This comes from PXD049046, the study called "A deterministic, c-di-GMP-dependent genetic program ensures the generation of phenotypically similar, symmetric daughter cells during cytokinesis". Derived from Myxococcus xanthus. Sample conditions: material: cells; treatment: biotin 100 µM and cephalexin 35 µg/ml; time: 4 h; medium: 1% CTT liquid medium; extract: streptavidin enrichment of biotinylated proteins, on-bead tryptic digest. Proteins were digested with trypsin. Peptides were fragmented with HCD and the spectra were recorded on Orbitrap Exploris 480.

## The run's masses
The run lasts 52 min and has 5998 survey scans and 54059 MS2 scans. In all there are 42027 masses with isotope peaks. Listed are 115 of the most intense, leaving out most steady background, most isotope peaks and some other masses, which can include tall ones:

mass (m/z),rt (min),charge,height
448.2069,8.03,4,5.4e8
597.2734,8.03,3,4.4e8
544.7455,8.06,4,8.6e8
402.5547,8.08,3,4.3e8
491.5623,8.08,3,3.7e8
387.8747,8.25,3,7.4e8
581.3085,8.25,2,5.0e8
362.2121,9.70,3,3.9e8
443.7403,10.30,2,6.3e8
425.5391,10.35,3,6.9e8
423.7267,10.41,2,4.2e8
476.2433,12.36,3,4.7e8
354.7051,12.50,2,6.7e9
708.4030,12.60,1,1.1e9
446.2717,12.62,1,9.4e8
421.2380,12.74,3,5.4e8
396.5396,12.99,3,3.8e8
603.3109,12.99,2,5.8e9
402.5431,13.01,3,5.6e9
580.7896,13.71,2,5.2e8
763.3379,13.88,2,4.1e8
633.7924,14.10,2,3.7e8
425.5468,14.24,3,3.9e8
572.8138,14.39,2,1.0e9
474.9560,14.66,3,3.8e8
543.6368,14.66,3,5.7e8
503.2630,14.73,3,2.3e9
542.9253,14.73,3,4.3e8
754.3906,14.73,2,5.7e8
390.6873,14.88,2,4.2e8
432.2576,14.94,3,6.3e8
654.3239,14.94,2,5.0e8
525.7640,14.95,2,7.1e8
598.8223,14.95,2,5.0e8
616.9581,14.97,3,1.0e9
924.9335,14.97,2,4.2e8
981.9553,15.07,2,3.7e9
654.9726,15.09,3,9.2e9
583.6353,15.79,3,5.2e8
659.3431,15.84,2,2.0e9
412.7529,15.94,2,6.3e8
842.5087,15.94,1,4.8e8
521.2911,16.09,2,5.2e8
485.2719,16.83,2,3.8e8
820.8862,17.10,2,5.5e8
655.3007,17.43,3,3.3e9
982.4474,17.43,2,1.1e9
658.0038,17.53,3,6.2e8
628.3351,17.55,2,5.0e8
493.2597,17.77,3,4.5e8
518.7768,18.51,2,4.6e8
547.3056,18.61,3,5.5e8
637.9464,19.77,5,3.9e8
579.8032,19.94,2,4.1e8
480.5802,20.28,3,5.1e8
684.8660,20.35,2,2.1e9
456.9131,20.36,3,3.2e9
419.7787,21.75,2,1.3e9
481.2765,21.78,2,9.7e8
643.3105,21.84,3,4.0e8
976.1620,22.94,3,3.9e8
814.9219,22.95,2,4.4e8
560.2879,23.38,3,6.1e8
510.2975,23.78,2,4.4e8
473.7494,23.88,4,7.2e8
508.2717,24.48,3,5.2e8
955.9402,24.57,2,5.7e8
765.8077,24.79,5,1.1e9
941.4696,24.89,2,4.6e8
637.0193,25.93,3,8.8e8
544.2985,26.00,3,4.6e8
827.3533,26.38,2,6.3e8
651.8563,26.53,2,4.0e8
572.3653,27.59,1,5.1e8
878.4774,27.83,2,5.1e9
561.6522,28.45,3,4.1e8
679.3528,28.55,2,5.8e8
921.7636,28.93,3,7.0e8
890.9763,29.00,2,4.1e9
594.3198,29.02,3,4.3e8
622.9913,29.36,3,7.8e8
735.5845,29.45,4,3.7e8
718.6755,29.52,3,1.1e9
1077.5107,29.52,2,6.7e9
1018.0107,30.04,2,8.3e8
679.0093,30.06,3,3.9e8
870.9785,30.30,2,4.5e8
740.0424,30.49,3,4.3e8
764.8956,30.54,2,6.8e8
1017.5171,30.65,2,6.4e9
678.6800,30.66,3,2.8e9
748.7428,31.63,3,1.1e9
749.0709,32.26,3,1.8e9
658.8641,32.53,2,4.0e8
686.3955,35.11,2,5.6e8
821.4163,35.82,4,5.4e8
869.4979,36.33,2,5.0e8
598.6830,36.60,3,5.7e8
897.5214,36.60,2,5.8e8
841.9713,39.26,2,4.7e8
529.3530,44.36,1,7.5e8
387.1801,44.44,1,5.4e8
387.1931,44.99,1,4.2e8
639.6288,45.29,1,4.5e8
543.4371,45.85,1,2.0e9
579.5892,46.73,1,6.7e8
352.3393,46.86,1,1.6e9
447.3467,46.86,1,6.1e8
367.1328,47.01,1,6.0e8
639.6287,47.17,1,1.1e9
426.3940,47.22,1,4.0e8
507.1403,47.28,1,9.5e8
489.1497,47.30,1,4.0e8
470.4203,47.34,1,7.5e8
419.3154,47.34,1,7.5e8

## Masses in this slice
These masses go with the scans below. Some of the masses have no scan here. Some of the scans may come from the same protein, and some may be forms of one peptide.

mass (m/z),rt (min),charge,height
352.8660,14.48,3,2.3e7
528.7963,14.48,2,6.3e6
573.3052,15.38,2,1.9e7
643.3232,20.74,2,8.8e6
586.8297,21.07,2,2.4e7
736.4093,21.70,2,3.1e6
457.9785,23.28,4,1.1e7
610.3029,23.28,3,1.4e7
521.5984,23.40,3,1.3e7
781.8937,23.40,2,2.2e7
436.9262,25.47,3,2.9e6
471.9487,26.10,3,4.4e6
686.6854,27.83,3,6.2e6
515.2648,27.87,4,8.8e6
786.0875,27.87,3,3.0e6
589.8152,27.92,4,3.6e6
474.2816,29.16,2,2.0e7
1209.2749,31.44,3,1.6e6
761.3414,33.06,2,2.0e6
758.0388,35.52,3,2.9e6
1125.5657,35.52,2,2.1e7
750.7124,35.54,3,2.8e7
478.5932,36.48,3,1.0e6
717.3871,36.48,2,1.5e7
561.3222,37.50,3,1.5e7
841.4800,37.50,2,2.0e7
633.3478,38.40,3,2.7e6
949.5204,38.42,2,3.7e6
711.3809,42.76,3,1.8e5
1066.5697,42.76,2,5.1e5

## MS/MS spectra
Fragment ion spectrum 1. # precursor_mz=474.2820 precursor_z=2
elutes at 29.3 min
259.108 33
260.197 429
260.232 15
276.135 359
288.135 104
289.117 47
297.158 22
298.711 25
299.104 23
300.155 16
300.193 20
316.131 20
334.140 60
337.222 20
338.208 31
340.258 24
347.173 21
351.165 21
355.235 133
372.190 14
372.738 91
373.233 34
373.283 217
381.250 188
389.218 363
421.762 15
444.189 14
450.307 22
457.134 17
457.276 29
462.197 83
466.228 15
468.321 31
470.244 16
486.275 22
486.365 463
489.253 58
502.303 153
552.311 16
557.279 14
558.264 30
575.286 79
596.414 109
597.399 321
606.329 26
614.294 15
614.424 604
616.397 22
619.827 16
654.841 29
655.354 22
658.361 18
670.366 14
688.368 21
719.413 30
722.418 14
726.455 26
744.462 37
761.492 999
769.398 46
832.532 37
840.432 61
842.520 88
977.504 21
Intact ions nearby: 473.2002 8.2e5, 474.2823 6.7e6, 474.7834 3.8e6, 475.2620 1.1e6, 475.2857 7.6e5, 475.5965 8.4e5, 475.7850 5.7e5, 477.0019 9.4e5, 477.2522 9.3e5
Hits:
1. DAFQLILK (prob. 0.99)
From: adenosine deaminase (BHS09_07510, A0AAE6FXB9)
Peak assignments: {"y2": 260.20, "int FQ": 276.14, "b3-H2O": 316.13, "b3": 334.14, "int LIL": 340.26, "int AFQ": 347.17, "int QLI": 355.24, "y6-NH3++": 372.74, "y3": 373.28, "y6++": 381.25, "int FQL": 389.22, "b4-H2O": 444.19, "b4": 462.20, "int QLIL": 468.32, "y4": 486.37, "int FQLI": 502.30, "b5": 575.29, "y5-NH3": 597.40, "y5": 614.42, "b6": 688.37, "y6-NH3": 744.46, "y6": 761.49, "y7": 832.53}

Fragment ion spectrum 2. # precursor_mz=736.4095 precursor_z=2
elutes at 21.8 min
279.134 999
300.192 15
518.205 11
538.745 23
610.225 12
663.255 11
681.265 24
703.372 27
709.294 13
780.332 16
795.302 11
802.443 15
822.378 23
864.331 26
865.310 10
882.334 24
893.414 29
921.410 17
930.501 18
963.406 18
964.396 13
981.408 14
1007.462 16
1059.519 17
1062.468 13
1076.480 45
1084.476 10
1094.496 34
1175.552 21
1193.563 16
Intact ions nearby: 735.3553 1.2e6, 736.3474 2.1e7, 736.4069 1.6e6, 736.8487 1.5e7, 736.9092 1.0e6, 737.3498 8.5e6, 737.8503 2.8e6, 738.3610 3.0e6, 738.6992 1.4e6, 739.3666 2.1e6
Hits:
1. SVILEQVSN[Deamidated]GVAVR (prob. 0.75)
From: Aspartate carbamoyltransferase catalytic subunit (pyrB, Q1D6L9), if the peptide is right
Peak assignments: {"b3": 300.19, "y7": 703.37, "y8": 802.44, "y9": 930.50}

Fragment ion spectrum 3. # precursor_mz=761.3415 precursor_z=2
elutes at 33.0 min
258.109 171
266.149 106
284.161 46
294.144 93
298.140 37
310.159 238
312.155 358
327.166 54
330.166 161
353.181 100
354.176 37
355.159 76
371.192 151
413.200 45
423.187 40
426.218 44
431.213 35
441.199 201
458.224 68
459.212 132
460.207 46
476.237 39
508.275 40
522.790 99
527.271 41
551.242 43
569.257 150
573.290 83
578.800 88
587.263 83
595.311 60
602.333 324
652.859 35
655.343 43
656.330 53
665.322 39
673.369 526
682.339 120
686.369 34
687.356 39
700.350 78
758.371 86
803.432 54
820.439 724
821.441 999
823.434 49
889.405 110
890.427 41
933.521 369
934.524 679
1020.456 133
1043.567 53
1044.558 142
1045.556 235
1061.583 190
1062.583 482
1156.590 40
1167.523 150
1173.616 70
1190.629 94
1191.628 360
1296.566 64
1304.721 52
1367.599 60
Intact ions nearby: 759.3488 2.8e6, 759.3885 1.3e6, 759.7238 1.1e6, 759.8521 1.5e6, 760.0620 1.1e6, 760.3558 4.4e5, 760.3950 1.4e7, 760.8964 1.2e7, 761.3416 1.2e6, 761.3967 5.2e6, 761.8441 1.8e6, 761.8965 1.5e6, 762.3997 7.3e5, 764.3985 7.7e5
Hits:
1. GPAEFMMYSFDVK (prob. 0.90)
From: Uncharacterized protein (MXAN_2100, Q1DAJ5)
Peak assignments: {"a4": 327.17, "b4": 355.16, "y4": 508.28, "y5": 595.31, "y6": 758.37, "y7": 889.41, "y8": 1020.46, "y9": 1167.52, "y10": 1296.57, "y11": 1367.60}

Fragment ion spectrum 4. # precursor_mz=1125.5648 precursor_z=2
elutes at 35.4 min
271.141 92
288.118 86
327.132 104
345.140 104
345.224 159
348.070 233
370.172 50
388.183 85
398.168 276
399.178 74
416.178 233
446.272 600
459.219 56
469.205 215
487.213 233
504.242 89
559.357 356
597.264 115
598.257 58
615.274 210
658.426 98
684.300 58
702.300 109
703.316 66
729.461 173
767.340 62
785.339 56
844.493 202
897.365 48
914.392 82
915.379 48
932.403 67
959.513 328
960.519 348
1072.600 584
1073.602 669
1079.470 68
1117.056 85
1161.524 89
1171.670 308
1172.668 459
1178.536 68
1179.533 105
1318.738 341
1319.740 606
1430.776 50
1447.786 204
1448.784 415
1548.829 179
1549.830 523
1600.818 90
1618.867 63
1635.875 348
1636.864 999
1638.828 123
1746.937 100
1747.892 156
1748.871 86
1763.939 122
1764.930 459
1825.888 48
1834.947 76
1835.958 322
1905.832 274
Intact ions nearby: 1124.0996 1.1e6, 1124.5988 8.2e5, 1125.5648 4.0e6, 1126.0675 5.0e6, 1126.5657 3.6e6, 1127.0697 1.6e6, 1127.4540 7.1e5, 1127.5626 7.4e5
Hits:
1. SEAGAAQSTEFVLDDAVITLGR (prob. 0.99)
From: FHA domain protein (MXAN_2464, Q1D9I9)
Peak assignments: {"int AAQ": 271.14, "b3": 288.12, "b4-H2O": 327.13, "b4": 345.14, "y3": 345.22, "a5": 388.18, "b5-H2O": 398.17, "b5": 416.18, "y4": 446.27, "a6": 459.22, "b6-H2O": 469.21, "b6": 487.21, "y5": 559.36, "b7-H2O": 597.26, "b7-NH3": 598.26, "b7": 615.27, "y6": 658.43, "b8-H2O": 684.30, "b8": 702.30, "y7": 729.46, "b9-H2O": 785.34, "y8": 844.49, "b10-H2O": 914.39, "b10-NH3": 915.38, "b10": 932.40, "y9": 959.51, "y9 13C": 960.52, "y10": 1072.60, "y10 13C": 1073.60, "b11": 1079.47, "precursor-NH3++": 1117.06, "b12-NH3": 1161.52, "y11": 1171.67, "b12": 1178.54, "y12": 1318.74, "y13-NH3": 1430.78, "y13": 1447.79, "y14": 1548.83, "y15": 1635.88, "y16": 1763.94, "y17": 1834.95}

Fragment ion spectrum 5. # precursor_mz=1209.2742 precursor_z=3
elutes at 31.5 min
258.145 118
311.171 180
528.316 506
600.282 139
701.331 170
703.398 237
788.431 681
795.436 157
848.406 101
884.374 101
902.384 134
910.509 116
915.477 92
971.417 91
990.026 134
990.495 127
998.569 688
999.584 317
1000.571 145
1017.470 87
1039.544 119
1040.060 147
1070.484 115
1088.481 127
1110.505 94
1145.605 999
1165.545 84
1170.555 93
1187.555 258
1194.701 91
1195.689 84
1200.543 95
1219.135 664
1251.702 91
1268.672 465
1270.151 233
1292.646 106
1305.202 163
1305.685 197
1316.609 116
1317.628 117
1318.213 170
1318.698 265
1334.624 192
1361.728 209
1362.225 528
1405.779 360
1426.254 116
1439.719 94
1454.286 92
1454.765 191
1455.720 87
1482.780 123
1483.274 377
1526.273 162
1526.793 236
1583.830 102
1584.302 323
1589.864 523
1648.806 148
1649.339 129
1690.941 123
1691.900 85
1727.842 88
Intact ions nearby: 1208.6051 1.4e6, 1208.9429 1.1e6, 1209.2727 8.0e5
Hits:
1. GISAEDSGGQSVVFPDVC[Carbamidomethyl]KTPSPGGPVPLPYPNLGK at M+2 (prob. 0.99)
From: Uncharacterized protein (MXAN_2100, Q1DAJ5)
Peak assignments: {"b3": 258.15, "b4-H2O": 311.17, "y5": 528.32, "int PDVC[Carbamidomethyl]K": 600.28, "int PDVC[Carbamidomethyl]KT": 701.33, "y14++": 703.40, "y7": 788.43, "y16++": 795.44, "b10-H2O": 884.37, "b10": 902.38, "b11-H2O": 971.42, "y19++": 990.03, "y9": 998.57, "y20++": 1039.54, "b12-H2O": 1070.48, "b12": 1088.48, "y22++": 1145.61, "b13": 1187.56, "y11": 1194.70, "y23++": 1219.14, "y12": 1251.70, "y24++": 1268.67, "b14-H2O": 1316.61, "y25++": 1318.21, "b14": 1334.62, "y26++": 1361.73, "y26++ 13C": 1362.23, "y14": 1405.78, "y29++": 1482.78, "y29++ 13C": 1483.27, "y30++": 1526.27, "y16": 1589.86, "y17": 1690.94}

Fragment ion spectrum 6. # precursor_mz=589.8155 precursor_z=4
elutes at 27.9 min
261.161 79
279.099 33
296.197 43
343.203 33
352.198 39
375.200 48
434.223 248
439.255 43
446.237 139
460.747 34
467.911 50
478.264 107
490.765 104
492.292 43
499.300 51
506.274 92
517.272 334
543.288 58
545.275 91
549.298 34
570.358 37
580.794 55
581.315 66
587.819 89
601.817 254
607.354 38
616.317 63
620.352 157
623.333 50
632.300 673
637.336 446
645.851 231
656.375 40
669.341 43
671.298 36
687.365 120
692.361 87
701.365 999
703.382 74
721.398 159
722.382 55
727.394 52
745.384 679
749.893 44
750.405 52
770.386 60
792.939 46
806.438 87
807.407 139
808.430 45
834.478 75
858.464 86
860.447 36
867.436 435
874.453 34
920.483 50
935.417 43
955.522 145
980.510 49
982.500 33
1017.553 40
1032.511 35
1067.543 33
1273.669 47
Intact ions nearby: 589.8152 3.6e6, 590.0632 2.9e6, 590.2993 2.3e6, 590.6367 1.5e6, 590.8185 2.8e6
Hits:
1. GLATAVSHHGTGLAQPLLDAAEAR (prob. 0.99)
From: GNAT family N-acetyltransferase (HNV28_20225, A0A7Y4IJX5)
Peak assignments: {"y3": 375.20, "int PLLD": 439.26, "y4": 446.24, "b15+++": 467.91, "y9++": 478.26, "y5": 517.27, "b12++": 545.28, "b13++": 601.82, "y6": 632.30, "b14++": 637.34, "b15-H2O++": 692.36, "b15++": 701.37, "y7": 745.38, "b16++": 749.89, "b17++": 806.44, "y8": 858.46, "b9": 874.45, "b19++": 920.48, "y9": 955.52, "b11": 1032.51, "b14": 1273.67}
Apparently also in the isolation window: EVDQAASYALTGAVFAR (3+), giving y4 492.29, y6 620.35, y7 721.40, y8 834.48, b9 935.42

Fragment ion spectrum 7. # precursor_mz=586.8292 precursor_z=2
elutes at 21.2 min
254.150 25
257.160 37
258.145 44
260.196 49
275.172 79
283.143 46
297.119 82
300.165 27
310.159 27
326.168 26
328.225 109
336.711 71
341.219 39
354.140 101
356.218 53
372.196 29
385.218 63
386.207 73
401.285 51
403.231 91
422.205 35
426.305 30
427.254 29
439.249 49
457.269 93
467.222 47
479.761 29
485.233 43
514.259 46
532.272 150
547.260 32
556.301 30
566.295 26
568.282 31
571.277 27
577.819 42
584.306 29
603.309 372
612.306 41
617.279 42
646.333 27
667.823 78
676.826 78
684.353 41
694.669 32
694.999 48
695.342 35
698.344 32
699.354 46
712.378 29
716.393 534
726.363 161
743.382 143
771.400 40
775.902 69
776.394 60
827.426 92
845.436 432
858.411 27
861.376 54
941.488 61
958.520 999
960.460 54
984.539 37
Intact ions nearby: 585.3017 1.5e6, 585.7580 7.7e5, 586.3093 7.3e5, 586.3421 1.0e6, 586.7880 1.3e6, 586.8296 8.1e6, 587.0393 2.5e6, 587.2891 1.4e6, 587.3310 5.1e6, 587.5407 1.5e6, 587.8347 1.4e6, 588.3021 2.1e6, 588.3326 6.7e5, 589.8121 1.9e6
Hits:
1. TILELAEQQK (prob. 0.99)
From: adenosine deaminase (BHS09_07510, A0AAE6FXB9)
Peak assignments: {"y2-H2O": 257.16, "y2-NH3": 258.15, "y2": 275.17, "b3": 328.23, "int ILE": 356.22, "y3-H2O": 385.22, "y3-NH3": 386.21, "y3": 403.23, "int LELA": 427.25, "b4": 457.27, "y8++": 479.76, "y4-H2O": 514.26, "y4": 532.27, "precursor-H2O++": 577.82, "y5": 603.31, "y6": 716.39, "y7-H2O": 827.43, "y7": 845.44, "y8-NH3": 941.49, "y8": 958.52}

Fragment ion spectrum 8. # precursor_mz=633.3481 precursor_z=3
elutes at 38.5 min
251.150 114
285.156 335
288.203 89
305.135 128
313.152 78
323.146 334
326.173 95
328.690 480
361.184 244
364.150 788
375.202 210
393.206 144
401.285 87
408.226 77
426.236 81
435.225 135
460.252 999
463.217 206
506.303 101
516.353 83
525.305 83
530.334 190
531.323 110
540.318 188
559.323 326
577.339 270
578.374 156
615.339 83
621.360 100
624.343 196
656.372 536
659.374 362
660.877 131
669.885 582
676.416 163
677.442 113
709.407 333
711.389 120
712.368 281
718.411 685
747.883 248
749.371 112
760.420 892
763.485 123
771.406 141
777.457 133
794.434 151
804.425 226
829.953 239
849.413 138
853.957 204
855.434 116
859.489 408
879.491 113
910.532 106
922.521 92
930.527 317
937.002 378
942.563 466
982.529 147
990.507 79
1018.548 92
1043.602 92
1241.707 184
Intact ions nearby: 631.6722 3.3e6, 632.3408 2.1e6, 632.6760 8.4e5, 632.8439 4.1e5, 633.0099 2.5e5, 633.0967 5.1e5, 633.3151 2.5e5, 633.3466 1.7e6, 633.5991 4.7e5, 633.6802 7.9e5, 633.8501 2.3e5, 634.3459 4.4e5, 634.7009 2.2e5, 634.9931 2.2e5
Hits:
1. TDFVPPPTLAVTEELLR (prob. 0.99)
From: adenosine deaminase (BHS09_07510, A0AAE6FXB9)
Peak assignments: {"y2": 288.20, "b3": 364.15, "y3": 401.29, "a4": 435.23, "b4": 463.22, "y4": 530.33, "y11++": 621.36, "y5": 659.37, "y12-H2O++": 660.88, "y12++": 669.89, "y13-H2O++": 709.41, "y13++": 718.41, "y6": 760.42, "b8": 855.43, "y7": 859.49, "y8": 930.53, "y9": 1043.60, "y11": 1241.71}
Apparently also in the isolation window: KLHLSLAFNPSHLEAVDPVVEGR (4+), giving y3 361.18, y4 460.25, y5 559.32, y6 656.37, b7 763.49

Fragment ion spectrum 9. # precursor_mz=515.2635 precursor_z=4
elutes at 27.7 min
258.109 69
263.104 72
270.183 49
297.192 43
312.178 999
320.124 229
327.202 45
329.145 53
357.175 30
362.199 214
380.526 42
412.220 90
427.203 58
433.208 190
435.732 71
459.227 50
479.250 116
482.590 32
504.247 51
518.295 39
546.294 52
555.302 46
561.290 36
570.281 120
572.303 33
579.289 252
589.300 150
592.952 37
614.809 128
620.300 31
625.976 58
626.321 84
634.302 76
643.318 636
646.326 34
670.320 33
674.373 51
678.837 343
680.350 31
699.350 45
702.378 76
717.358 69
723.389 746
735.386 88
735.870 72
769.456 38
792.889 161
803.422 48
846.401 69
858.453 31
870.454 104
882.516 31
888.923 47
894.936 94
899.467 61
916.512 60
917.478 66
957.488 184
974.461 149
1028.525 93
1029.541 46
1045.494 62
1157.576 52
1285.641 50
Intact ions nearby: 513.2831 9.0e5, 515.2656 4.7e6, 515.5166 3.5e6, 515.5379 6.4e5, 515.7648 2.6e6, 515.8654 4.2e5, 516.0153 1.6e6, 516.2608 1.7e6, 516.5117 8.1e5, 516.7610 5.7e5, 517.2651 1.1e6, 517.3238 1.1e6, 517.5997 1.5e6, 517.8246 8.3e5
Hits:
1. GVIGFDLAGAEASFPAKDHR (prob. 0.99)
From: adenosine deaminase (BHS09_07510, A0AAE6FXB9)
Peak assignments: {"int GAE": 258.11, "int FD": 263.10, "b3": 270.18, "int PAK": 297.19, "y2": 312.18, "int GFD": 320.12, "b4": 327.20, "int AGAE": 329.15, "int DLAG": 357.18, "y6++": 362.20, "int PAKD": 412.22, "y3": 427.20, "int IGFD": 433.21, "y7++": 435.73, "y8++": 479.25, "y4": 555.30, "y10-H2O++": 570.28, "y10++": 579.29, "b6": 589.30, "y11++": 614.81, "y12-H2O++": 634.30, "y12++": 643.32, "y13-NH3++": 670.32, "y13++": 678.84, "b7": 702.38, "y6": 723.39, "y14++": 735.39, "y15++": 792.89, "y7": 870.45, "y17++": 894.94, "y8": 957.49, "y9": 1028.53, "y10": 1157.58, "y12": 1285.64}

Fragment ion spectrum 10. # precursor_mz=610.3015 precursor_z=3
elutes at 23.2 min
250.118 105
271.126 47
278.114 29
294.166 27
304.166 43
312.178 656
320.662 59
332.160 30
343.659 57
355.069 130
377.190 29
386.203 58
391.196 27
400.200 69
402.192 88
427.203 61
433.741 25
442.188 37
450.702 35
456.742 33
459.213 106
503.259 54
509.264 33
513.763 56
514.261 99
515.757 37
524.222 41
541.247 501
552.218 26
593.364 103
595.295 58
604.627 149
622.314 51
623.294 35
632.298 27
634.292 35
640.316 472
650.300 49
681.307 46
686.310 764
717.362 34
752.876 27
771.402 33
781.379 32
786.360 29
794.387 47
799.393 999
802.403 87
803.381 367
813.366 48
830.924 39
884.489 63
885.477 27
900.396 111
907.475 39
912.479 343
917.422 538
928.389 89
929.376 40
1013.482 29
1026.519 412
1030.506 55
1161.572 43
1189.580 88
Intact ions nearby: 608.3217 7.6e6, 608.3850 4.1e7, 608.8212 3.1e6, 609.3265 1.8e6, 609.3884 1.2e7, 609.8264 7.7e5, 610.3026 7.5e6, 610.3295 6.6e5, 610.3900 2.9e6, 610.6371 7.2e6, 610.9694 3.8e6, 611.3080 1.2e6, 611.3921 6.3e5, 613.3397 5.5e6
Hits:
1. LREDGDLLNYVNDHR (prob. 0.99)
From: adenosine deaminase (BHS09_07510, A0AAE6FXB9)
Peak assignments: {"int NY-CO": 250.12, "y4++": 271.13, "int NY": 278.11, "y2-H2O": 294.17, "y2": 312.18, "y5++": 320.66, "b6++": 343.66, "b7-H2O++": 391.20, "b7++": 400.20, "y6++": 402.19, "y3": 427.20, "y7-NH3++": 450.70, "b8++": 456.74, "y7++": 459.21, "b9++": 513.76, "b4": 514.26, "y8++": 515.76, "y4-NH3": 524.22, "y4": 541.25, "b10++": 595.30, "precursor-NH3+++": 604.63, "y5-NH3": 623.29, "y5": 640.32, "b6": 686.31, "a7": 771.40, "b7-H2O": 781.38, "b7": 799.39, "y6": 803.38, "a8": 884.49, "y7-NH3": 900.40, "b8": 912.48, "y7": 917.42, "y8-NH3": 1013.48, "b9": 1026.52, "y8": 1030.51, "b10": 1189.58}

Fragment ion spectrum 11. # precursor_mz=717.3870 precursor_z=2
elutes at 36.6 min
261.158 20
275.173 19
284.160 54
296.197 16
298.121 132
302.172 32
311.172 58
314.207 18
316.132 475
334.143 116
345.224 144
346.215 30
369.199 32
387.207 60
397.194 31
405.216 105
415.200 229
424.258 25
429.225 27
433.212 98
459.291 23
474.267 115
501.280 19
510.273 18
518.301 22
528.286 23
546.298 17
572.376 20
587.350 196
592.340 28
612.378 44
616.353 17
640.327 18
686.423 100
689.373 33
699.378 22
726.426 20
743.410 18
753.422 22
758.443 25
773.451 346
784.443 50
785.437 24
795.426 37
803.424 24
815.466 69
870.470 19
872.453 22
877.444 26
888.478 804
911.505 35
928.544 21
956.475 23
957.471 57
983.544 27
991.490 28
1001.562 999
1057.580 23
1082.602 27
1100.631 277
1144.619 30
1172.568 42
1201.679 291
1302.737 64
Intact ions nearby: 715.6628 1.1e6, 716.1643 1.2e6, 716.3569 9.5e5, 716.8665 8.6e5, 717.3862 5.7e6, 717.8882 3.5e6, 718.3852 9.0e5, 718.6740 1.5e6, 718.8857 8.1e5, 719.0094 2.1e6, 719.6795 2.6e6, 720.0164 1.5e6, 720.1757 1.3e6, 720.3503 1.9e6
Hits:
1. MTTVIDSVLEGLR (prob. 0.99)
From: adenosine deaminase (BHS09_07510, A0AAE6FXB9)
Peak assignments: {"int TTV-H2O": 284.16, "int TVI-H2O": 296.20, "int TTV": 302.17, "int TVI": 314.21, "b3-H2O": 316.13, "b3": 334.14, "y3": 345.22, "a4": 405.22, "b4-H2O": 415.20, "b4": 433.21, "y4": 474.27, "y9++": 501.28, "a5": 518.30, "b5-H2O": 528.29, "b5": 546.30, "y5": 587.35, "y11-H2O++": 592.34, "y6": 686.42, "y7": 773.45, "y8-H2O": 870.47, "y8": 888.48, "y9-H2O": 983.54, "y9": 1001.56, "y10": 1100.63, "y11": 1201.68, "y12": 1302.74}

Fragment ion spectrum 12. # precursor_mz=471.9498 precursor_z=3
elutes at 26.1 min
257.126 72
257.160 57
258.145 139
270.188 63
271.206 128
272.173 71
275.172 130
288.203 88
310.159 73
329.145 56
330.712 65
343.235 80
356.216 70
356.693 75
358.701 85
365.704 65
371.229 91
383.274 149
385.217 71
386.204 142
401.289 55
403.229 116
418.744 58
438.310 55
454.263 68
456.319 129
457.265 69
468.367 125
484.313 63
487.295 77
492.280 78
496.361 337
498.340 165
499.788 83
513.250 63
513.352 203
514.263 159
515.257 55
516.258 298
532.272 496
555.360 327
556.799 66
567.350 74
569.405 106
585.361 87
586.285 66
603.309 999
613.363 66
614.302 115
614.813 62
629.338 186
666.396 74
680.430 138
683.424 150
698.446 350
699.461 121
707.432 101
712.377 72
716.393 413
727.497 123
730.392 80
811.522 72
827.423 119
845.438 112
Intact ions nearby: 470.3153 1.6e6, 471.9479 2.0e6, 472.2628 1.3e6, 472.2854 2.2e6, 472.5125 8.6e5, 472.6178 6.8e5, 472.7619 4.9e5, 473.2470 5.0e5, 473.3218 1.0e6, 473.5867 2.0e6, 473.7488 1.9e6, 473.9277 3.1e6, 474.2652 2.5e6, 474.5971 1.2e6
Relative to scan 7, this peptide measures about 241.18 Da heavier. Recurring here: that scan's y2, y3, y4, y5, y6 and y7. Moved by the same mass: that scan's b3 to 569.41 (b5 here), b4 to 698.45 (b6 here).
Hits:
1. LKTILELAEQQK (prob. 0.99)
From: adenosine deaminase (BHS09_07510, A0AAE6FXB9)
Peak assignments: {"int QQ": 257.13, "y2-H2O": 257.16, "y2-NH3": 258.15, "y2": 275.17, "int AEQ": 329.15, "b3": 343.24, "int ILE": 356.22, "y6++": 358.70, "y3-H2O": 385.22, "y3-NH3": 386.20, "y3": 403.23, "b4-H2O": 438.31, "b4": 456.32, "int TILE": 457.27, "y4-H2O": 514.26, "y4": 532.27, "b5": 569.41, "y5-NH3": 586.29, "y5": 603.31, "b6-H2O": 680.43, "b6": 698.45, "y6": 716.39, "b7": 811.52, "y7-H2O": 827.42, "y7": 845.44}

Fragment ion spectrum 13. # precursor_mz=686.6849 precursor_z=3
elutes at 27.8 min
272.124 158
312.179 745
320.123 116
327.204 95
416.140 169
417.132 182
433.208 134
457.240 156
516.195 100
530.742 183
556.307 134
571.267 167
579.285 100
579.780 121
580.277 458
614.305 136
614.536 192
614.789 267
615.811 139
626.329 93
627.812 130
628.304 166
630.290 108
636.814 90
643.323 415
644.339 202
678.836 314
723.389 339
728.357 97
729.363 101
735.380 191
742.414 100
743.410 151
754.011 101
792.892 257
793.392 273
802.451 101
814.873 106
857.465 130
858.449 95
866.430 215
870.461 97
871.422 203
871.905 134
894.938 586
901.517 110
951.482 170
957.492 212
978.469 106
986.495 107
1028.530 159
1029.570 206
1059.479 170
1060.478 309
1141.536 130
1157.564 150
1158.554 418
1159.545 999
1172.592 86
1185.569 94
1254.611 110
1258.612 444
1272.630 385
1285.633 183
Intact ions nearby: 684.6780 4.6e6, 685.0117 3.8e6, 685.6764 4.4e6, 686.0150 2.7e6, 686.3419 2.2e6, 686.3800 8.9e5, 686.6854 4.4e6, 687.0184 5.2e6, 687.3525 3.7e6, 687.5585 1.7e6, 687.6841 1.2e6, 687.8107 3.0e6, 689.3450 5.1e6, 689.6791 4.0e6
The same neutral mass as scan 9, at another charge and at about the same time. Recurring here: that scan's y10, y10++, y12, y12++, y13++, y14++, y15++ and y17++.
Hits:
1. GVIGFDLAGAEASFPAKDHR (prob. 0.99)
From: adenosine deaminase (BHS09_07510, A0AAE6FXB9)
Peak assignments: {"int AEA": 272.12, "y2": 312.18, "int GFD": 320.12, "b4": 327.20, "int IGFD": 433.21, "y10++": 579.29, "y5": 626.33, "y12++": 643.32, "y13++": 678.84, "y6": 723.39, "y14++": 735.38, "y15++": 792.89, "y15++ 13C": 793.39, "y16++": 866.43, "y7": 870.46, "y17++": 894.94, "y18++": 951.48, "y8": 957.49, "y9": 1028.53, "y10": 1157.56, "y12": 1285.63}

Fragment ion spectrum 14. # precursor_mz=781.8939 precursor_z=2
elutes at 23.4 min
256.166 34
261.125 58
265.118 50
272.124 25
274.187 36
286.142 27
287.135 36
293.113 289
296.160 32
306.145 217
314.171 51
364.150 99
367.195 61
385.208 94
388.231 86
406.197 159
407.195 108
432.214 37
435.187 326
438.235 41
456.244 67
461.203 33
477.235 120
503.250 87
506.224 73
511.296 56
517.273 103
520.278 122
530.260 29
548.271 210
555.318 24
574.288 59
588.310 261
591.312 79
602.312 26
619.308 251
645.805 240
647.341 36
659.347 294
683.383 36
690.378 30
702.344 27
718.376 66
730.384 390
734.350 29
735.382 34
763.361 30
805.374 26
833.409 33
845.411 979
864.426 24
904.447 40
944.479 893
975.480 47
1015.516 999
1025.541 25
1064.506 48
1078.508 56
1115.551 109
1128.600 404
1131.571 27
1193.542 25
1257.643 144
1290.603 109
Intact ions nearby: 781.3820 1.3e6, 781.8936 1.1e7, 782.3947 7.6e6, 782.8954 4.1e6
Hits:
1. AAYELAVDAAAENVR (prob. 0.99)
From: adenosine deaminase (BHS09_07510, A0AAE6FXB9)
Peak assignments: {"int YE-CO": 265.12, "int AAE": 272.12, "y2": 274.19, "int AVD": 286.14, "int YE": 293.11, "int ELA-H2O": 296.16, "b3": 306.15, "int ELA": 314.17, "int AYE": 364.15, "y3": 388.23, "int YEL": 406.20, "a4": 407.20, "b4": 435.19, "int AYEL": 477.24, "y4": 517.27, "a5": 520.28, "b5-H2O": 530.26, "b5": 548.27, "y5": 588.31, "a6": 591.31, "b6": 619.31, "y6": 659.35, "a7": 690.38, "y13-NH3++": 702.34, "b7": 718.38, "y7": 730.38, "b8": 833.41, "y8": 845.41, "b9": 904.45, "y9": 944.48, "b10": 975.48, "y10": 1015.52, "y11": 1128.60, "y12": 1257.64}

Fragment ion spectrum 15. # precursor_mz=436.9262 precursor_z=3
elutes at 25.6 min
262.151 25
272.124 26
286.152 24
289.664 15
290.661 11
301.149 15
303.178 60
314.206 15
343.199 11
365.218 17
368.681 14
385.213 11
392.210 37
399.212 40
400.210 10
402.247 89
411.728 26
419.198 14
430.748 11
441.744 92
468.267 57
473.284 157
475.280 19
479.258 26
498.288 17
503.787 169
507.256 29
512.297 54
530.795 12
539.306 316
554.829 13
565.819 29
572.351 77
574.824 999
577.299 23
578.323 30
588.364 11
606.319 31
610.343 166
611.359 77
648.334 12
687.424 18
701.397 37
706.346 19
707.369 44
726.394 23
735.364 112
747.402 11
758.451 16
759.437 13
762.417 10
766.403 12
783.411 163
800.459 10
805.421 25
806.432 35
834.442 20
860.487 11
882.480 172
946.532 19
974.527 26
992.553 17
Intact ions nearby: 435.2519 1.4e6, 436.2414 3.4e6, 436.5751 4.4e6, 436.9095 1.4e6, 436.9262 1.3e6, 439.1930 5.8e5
Hits:
1. TVLIVGDVLHSR (prob. 0.99)
From: Aspartate carbamoyltransferase catalytic subunit (pyrB, Q1D6L9)
Peak assignments: {"y2": 262.15, "b3": 314.21, "y7++": 392.21, "y3": 399.21, "y8++": 441.74, "y9++": 498.29, "y4": 512.30, "y10++": 554.83, "y5": 611.36, "y6": 726.39, "y7": 783.41, "y8": 882.48}

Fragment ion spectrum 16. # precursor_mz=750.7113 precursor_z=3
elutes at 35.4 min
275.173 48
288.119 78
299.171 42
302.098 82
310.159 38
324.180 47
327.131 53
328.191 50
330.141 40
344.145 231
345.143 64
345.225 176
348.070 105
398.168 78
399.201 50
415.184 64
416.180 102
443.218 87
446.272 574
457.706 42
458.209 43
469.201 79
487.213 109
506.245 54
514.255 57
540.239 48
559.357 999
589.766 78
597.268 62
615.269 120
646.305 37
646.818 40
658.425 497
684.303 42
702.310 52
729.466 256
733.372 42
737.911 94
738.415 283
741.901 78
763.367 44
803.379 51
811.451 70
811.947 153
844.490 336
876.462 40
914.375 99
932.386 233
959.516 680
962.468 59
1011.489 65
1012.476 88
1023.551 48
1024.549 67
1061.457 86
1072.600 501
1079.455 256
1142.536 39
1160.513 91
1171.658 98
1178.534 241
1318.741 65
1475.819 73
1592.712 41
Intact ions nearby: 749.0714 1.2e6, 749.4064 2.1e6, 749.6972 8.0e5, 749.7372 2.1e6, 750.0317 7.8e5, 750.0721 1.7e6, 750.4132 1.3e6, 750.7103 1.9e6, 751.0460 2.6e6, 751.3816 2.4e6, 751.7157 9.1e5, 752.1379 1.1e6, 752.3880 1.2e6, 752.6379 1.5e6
The same neutral mass as scan 4, in a different charge state and at about the same time. Recurring here: scan 4's y5, y6, y7, y8, y9, y10, y11 and y12.
Hits:
1. SEAGAAQSTEFVLDDAVITLGR (prob. 0.99)
From: FHA domain protein (MXAN_2464, Q1D9I9)
Peak assignments: {"b3": 288.12, "int DDA": 302.10, "b4-H2O": 327.13, "int LDD": 344.15, "b4": 345.14, "y3": 345.23, "b5-H2O": 398.17, "int LDDA": 415.18, "b5": 416.18, "y4": 446.27, "b6-H2O": 469.20, "b6": 487.21, "y5": 559.36, "b7-H2O": 597.27, "b7": 615.27, "y6": 658.43, "b8-H2O": 684.30, "b8": 702.31, "y7": 729.47, "y8": 844.49, "b10-H2O": 914.38, "b10": 932.39, "y9": 959.52, "b11-H2O": 1061.46, "y10": 1072.60, "b11": 1079.46, "b12-H2O": 1160.51, "y11": 1171.66, "b12": 1178.53, "y12": 1318.74, "b16": 1592.71}

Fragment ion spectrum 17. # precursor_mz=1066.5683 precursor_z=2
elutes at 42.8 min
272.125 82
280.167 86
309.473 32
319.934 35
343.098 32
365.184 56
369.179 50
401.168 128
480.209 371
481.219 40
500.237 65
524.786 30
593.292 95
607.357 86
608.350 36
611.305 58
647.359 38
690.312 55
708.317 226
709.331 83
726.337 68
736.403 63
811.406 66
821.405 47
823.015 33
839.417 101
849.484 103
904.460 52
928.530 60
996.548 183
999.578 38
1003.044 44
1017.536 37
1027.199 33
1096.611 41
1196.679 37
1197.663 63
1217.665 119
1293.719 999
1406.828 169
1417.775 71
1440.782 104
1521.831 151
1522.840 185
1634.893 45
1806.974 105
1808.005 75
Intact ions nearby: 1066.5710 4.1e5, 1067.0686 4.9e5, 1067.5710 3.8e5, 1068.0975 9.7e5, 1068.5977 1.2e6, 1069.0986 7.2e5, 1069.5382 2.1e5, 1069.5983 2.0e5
Hits:
1. EPVGDLDLPTVFLEGYVLR (prob. 0.99)
From: GNAT family N-acetyltransferase (HNV28_20225, A0A7Y4IJX5)
Peak assignments: {"int VGD": 272.13, "b4-H2O": 365.18, "int PVGD": 369.18, "int GDLD": 401.17, "b5-H2O": 480.21, "b6-H2O": 593.29, "y5": 607.36, "b6": 611.31, "y11++": 647.36, "b7-H2O": 708.32, "b7": 726.34, "y6": 736.40, "b8-H2O": 821.41, "b8": 839.42, "y7": 849.48, "y8": 996.55, "y10": 1196.68, "y11": 1293.72, "y12": 1406.83, "y13": 1521.83, "y13 13C": 1522.84, "y14": 1634.89, "y16": 1806.97}

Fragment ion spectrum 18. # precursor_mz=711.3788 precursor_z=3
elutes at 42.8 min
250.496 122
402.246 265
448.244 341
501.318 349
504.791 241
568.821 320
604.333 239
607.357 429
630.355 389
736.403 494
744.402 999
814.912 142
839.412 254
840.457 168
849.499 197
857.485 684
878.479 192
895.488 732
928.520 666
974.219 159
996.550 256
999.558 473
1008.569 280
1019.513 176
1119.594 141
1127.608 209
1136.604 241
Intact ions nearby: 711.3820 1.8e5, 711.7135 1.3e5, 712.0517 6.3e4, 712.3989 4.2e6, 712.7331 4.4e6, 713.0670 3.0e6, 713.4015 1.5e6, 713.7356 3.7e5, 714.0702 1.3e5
The same neutral mass as scan 17, at another charge and at about the same time. The peaks in common include that scan's b8, y5, y6, y7 and y8.
Hits:
1. EPVGDLDLPTVFLEGYVLR (prob. 0.90)
From: GNAT family N-acetyltransferase (HNV28_20225, A0A7Y4IJX5)
Peak assignments: {"y5": 607.36, "y6": 736.40, "b8": 839.41, "y7": 849.50, "y16-NH3++": 895.49, "y8": 996.55, "b10-H2O": 1019.51, "b11": 1136.60}

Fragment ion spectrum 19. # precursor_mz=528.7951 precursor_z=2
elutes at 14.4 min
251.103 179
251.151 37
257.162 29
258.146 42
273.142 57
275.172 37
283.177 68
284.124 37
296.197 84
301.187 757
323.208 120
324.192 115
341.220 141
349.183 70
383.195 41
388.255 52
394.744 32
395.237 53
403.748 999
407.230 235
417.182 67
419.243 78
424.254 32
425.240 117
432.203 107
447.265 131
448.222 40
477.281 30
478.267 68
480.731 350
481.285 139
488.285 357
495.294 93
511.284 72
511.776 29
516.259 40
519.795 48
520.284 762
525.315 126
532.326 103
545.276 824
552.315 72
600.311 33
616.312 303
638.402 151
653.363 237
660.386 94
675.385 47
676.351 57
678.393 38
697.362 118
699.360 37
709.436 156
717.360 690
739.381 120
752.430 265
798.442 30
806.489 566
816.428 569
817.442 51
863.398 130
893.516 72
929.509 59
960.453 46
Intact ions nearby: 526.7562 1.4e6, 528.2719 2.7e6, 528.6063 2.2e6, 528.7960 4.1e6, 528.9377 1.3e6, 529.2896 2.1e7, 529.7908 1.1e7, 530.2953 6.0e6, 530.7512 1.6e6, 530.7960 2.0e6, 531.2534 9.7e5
Hits:
1. YSPALHLQK (prob. 0.99)
From: adenosine deaminase (BHS09_07510, A0AAE6FXB9)
Peak assignments: {"b2": 251.10, "y2-H2O": 257.16, "y2-NH3": 258.15, "y2": 275.17, "y3": 388.26, "y7-NH3++": 395.24, "y7++": 403.75, "int PALH": 419.24, "y8++": 447.27, "precursor-H2O++": 519.80, "precursor-NH3++": 520.28, "y4": 525.32, "int PALHL": 532.33, "y5": 638.40, "int PALHLQ": 660.39, "y6": 709.44, "y7": 806.49, "y8": 893.52}
Apparently also in the isolation window: QLVTAPM[Oxidation]PGK (2+), giving y3 301.19, b3 341.22, y4 448.22, y5 545.28, y6 616.31, y7 717.36, y8 816.43, y9 929.51

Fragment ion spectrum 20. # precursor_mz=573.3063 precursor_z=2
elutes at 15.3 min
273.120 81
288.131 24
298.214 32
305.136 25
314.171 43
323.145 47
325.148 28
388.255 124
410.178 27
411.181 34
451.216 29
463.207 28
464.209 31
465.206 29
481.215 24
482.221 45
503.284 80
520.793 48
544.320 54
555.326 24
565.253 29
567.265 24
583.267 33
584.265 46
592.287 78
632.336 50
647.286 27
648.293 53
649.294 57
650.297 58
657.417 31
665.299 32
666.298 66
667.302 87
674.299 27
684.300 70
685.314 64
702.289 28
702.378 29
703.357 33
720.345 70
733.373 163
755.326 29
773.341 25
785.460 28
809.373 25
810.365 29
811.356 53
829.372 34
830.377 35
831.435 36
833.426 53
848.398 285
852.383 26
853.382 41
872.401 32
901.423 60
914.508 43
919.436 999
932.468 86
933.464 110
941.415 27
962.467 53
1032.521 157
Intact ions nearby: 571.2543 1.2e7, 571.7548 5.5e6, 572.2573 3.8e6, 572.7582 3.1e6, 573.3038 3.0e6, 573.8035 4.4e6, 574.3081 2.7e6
Hits:
1. LLADTEDGLAK (prob. 0.99)
From: adenosine deaminase (BHS09_07510, A0AAE6FXB9)
Peak assignments: {"b3": 298.21, "y4": 388.26, "y9-H2O++": 451.22, "y5": 503.28, "y7": 733.37, "y8": 848.40, "y9-H2O": 901.42, "y9": 919.44, "y10": 1032.52}
Apparently also in the isolation window: LAELQGMQTR (2+), giving b3 314.17, y5 592.29, y6 720.35, y7 833.43, y8 962.47

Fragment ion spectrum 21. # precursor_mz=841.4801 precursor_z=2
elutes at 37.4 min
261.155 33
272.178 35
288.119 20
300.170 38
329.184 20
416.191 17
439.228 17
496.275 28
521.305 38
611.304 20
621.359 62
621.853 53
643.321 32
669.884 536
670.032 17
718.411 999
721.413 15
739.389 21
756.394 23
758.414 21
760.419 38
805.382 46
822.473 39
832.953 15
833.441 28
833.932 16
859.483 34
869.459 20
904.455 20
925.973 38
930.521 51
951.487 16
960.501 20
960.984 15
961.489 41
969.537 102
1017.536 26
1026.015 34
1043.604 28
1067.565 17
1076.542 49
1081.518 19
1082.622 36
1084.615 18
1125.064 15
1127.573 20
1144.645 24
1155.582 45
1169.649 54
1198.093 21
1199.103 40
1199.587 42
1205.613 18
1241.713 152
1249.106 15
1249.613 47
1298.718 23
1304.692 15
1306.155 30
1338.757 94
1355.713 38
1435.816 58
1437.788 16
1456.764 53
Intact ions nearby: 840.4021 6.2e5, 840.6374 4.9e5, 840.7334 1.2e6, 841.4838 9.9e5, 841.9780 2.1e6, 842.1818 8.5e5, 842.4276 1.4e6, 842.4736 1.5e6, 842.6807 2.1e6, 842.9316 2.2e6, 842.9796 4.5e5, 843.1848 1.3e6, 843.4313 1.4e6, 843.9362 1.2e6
Against scan 8, the neutral mass is about 216.08 Da lighter. Shared peaks include scan 8's y6, y7, y8, y9, y11, y11++, y12++ and y13++.
Hits:
1. FVPPPTLAVTEELLR (prob. 0.99)
From: adenosine deaminase (BHS09_07510, A0AAE6FXB9)
Peak assignments: {"y11++": 621.36, "y12++": 669.88, "y13++": 718.41, "y6": 760.42, "precursor-NH3++": 832.95, "y7": 859.48, "y8": 930.52, "y9": 1043.60, "y10": 1144.65, "y11": 1241.71, "y12": 1338.76, "y13": 1435.82}

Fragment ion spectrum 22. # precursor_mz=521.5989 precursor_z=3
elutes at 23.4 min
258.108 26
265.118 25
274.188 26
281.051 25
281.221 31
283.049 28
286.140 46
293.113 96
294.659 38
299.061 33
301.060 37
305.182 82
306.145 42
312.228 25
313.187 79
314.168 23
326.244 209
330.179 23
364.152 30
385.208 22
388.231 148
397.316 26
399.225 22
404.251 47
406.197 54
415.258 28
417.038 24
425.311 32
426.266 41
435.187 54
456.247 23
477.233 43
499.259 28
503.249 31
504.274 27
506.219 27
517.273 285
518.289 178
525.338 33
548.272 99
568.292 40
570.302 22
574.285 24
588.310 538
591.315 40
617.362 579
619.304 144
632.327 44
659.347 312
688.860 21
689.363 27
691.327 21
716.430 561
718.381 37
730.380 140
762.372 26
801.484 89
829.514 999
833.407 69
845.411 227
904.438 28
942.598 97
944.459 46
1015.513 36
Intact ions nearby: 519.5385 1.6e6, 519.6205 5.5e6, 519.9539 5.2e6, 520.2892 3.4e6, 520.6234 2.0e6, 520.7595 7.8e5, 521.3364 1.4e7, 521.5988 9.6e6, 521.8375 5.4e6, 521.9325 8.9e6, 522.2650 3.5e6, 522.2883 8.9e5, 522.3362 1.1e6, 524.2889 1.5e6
The same neutral mass as scan 14, at another charge and at about the same time. Shared peaks include that scan's y2, y3, y4, y5, y6, y7, y8 and y10.
Hits:
1. AAYELAVDAAAENVR (prob. 0.99)
From: adenosine deaminase (BHS09_07510, A0AAE6FXB9)
Peak assignments: {"int DAA": 258.11, "y2": 274.19, "int AVD": 286.14, "y5++": 294.66, "b3": 306.15, "y6++": 330.18, "int AYE": 364.15, "y3": 388.23, "int LAVD": 399.23, "int YEL": 406.20, "b4": 435.19, "int AYEL": 477.23, "y4-H2O": 499.26, "y4": 517.27, "b5": 548.27, "y5-H2O": 570.30, "y5": 588.31, "a6": 591.32, "b6": 619.30, "y6": 659.35, "b7": 718.38, "y7": 730.38, "b8": 833.41, "y8": 845.41, "b9": 904.44, "y10": 1015.51}
Apparently also in the isolation window: VLLVVNVASK (2+), giving y3 305.18, b3 326.24, y4 404.25, b4 425.31, y6 617.36, y7 716.43, y8 829.51, y9 942.60

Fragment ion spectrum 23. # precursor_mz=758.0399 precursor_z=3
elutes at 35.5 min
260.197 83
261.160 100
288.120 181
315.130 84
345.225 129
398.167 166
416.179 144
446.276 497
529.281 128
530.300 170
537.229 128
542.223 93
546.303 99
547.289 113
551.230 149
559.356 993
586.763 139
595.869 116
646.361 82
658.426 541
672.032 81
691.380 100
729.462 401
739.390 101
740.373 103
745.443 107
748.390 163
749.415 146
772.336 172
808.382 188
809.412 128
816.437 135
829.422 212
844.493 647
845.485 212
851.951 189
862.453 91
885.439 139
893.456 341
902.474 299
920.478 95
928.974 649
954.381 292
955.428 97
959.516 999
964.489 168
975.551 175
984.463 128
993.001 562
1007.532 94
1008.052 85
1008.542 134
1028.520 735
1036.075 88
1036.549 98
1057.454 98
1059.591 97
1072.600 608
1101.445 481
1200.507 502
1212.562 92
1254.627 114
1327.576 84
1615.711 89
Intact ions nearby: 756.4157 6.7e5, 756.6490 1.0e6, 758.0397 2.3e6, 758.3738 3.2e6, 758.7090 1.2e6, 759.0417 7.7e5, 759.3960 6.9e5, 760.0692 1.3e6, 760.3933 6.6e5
Compared with scan 4, this peptide measures about 21.98 Da heavier. The peaks in common include that scan's y3, y4, y5, y6, y7, y8, y9 and y10. Shifted by that mass: that scan's b10 to 954.38, b11 to 1101.45, b12 to 1200.51.
Hits:
1. SEAGAAQSTEFVLDDAVITLGR + a sodium ion in place of a proton (+21.982 Da) (site open) (prob. 0.90)
From: FHA domain protein (MXAN_2464, Q1D9I9)
Peak assignments: {"b3": 288.12, "y3": 345.23, "b5-H2O": 398.17, "b5": 416.18, "y4": 446.28, "y5": 559.36, "y6": 658.43, "y7": 729.46, "y15++": 829.42, "y8": 844.49, "y16++": 893.46, "y17++": 928.97, "b10": 954.38, "y9": 959.52, "y18++": 964.49, "y19++": 993.00, "y20++": 1028.52, "y10": 1072.60, "b11": 1101.45, "b12": 1200.51}

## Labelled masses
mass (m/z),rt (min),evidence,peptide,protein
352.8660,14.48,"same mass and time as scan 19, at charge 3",YSPALHLQK,adenosine deaminase (A0AAE6FXB9)
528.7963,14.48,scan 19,YSPALHLQK,adenosine deaminase (A0AAE6FXB9)
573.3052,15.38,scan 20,LLADTEDGLAK,adenosine deaminase (A0AAE6FXB9)
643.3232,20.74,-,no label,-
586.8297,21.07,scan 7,TILELAEQQK,adenosine deaminase (A0AAE6FXB9)
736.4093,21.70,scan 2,SVILEQVSN[Deamidated]GVAVR (uncertain),"pyrB, if the peptide is right"
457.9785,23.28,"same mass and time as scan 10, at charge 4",LREDGDLLNYVNDHR,adenosine deaminase (A0AAE6FXB9)
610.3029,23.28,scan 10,LREDGDLLNYVNDHR,adenosine deaminase (A0AAE6FXB9)
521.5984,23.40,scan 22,AAYELAVDAAAENVR,adenosine deaminase (A0AAE6FXB9)
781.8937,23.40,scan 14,AAYELAVDAAAENVR,adenosine deaminase (A0AAE6FXB9)
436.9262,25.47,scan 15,TVLIVGDVLHSR,pyrB
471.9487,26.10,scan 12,LKTILELAEQQK,adenosine deaminase (A0AAE6FXB9)
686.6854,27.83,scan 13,GVIGFDLAGAEASFPAKDHR,adenosine deaminase (A0AAE6FXB9)
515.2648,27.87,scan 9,GVIGFDLAGAEASFPAKDHR,adenosine deaminase (A0AAE6FXB9)
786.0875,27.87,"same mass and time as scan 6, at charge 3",GLATAVSHHGTGLAQPLLDAAEAR,GNAT family N-acetyltransferase (A0A7Y4IJX5)
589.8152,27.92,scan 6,GLATAVSHHGTGLAQPLLDAAEAR,GNAT family N-acetyltransferase (A0A7Y4IJX5)
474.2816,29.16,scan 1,DAFQLILK,adenosine deaminase (A0AAE6FXB9)
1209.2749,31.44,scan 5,GISAEDSGGQSVVFPDVC[Carbamidomethyl]KTPSPGGPVPLPYPNLGK at M+2,Uncharacterized protein (Q1DAJ5)
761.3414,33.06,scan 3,GPAEFMMYSFDVK,Uncharacterized protein (Q1DAJ5)
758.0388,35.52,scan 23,SEAGAAQSTEFVLDDAVITLGR + a sodium ion in place of a proton (+21.982 Da) (site open),FHA domain protein (Q1D9I9)
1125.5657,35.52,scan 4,SEAGAAQSTEFVLDDAVITLGR,FHA domain protein (Q1D9I9)
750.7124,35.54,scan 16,SEAGAAQSTEFVLDDAVITLGR,FHA domain protein (Q1D9I9)
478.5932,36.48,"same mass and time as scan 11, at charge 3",MTTVIDSVLEGLR,adenosine deaminase (A0AAE6FXB9)
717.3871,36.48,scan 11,MTTVIDSVLEGLR,adenosine deaminase (A0AAE6FXB9)
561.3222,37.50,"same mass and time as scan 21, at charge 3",FVPPPTLAVTEELLR,adenosine deaminase (A0AAE6FXB9)
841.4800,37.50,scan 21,FVPPPTLAVTEELLR,adenosine deaminase (A0AAE6FXB9)
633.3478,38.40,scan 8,TDFVPPPTLAVTEELLR,adenosine deaminase (A0AAE6FXB9)
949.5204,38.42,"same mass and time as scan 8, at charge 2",TDFVPPPTLAVTEELLR,adenosine deaminase (A0AAE6FXB9)
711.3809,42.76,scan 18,EPVGDLDLPTVFLEGYVLR,GNAT family N-acetyltransferase (A0A7Y4IJX5)
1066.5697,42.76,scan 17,EPVGDLDLPTVFLEGYVLR,GNAT family N-acetyltransferase (A0A7Y4IJX5)

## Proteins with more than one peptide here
- Scans 1, 7, 8, 9, 10, 11, 12, 13, 14, 19, 20, 21 and 22: 11 peptides of adenosine deaminase (BHS09_07510, A0AAE6FXB9). These scans cover residues 22-38, 55-66, 69-79, 113-127, 133-141, 145-157, 196-223 and 259-273 of its 386 residues.
- Scans 3 and 5: 2 peptides of Uncharacterized protein (MXAN_2100, Q1DAJ5). These scans cover residues 12-47 and 94-106 of its 128 residues.
- Scans 6, 17 and 18: 2 peptides of GNAT family N-acetyltransferase (HNV28_20225, A0A7Y4IJX5). These scans cover residues 99-122 and 154-172 of its 176 residues.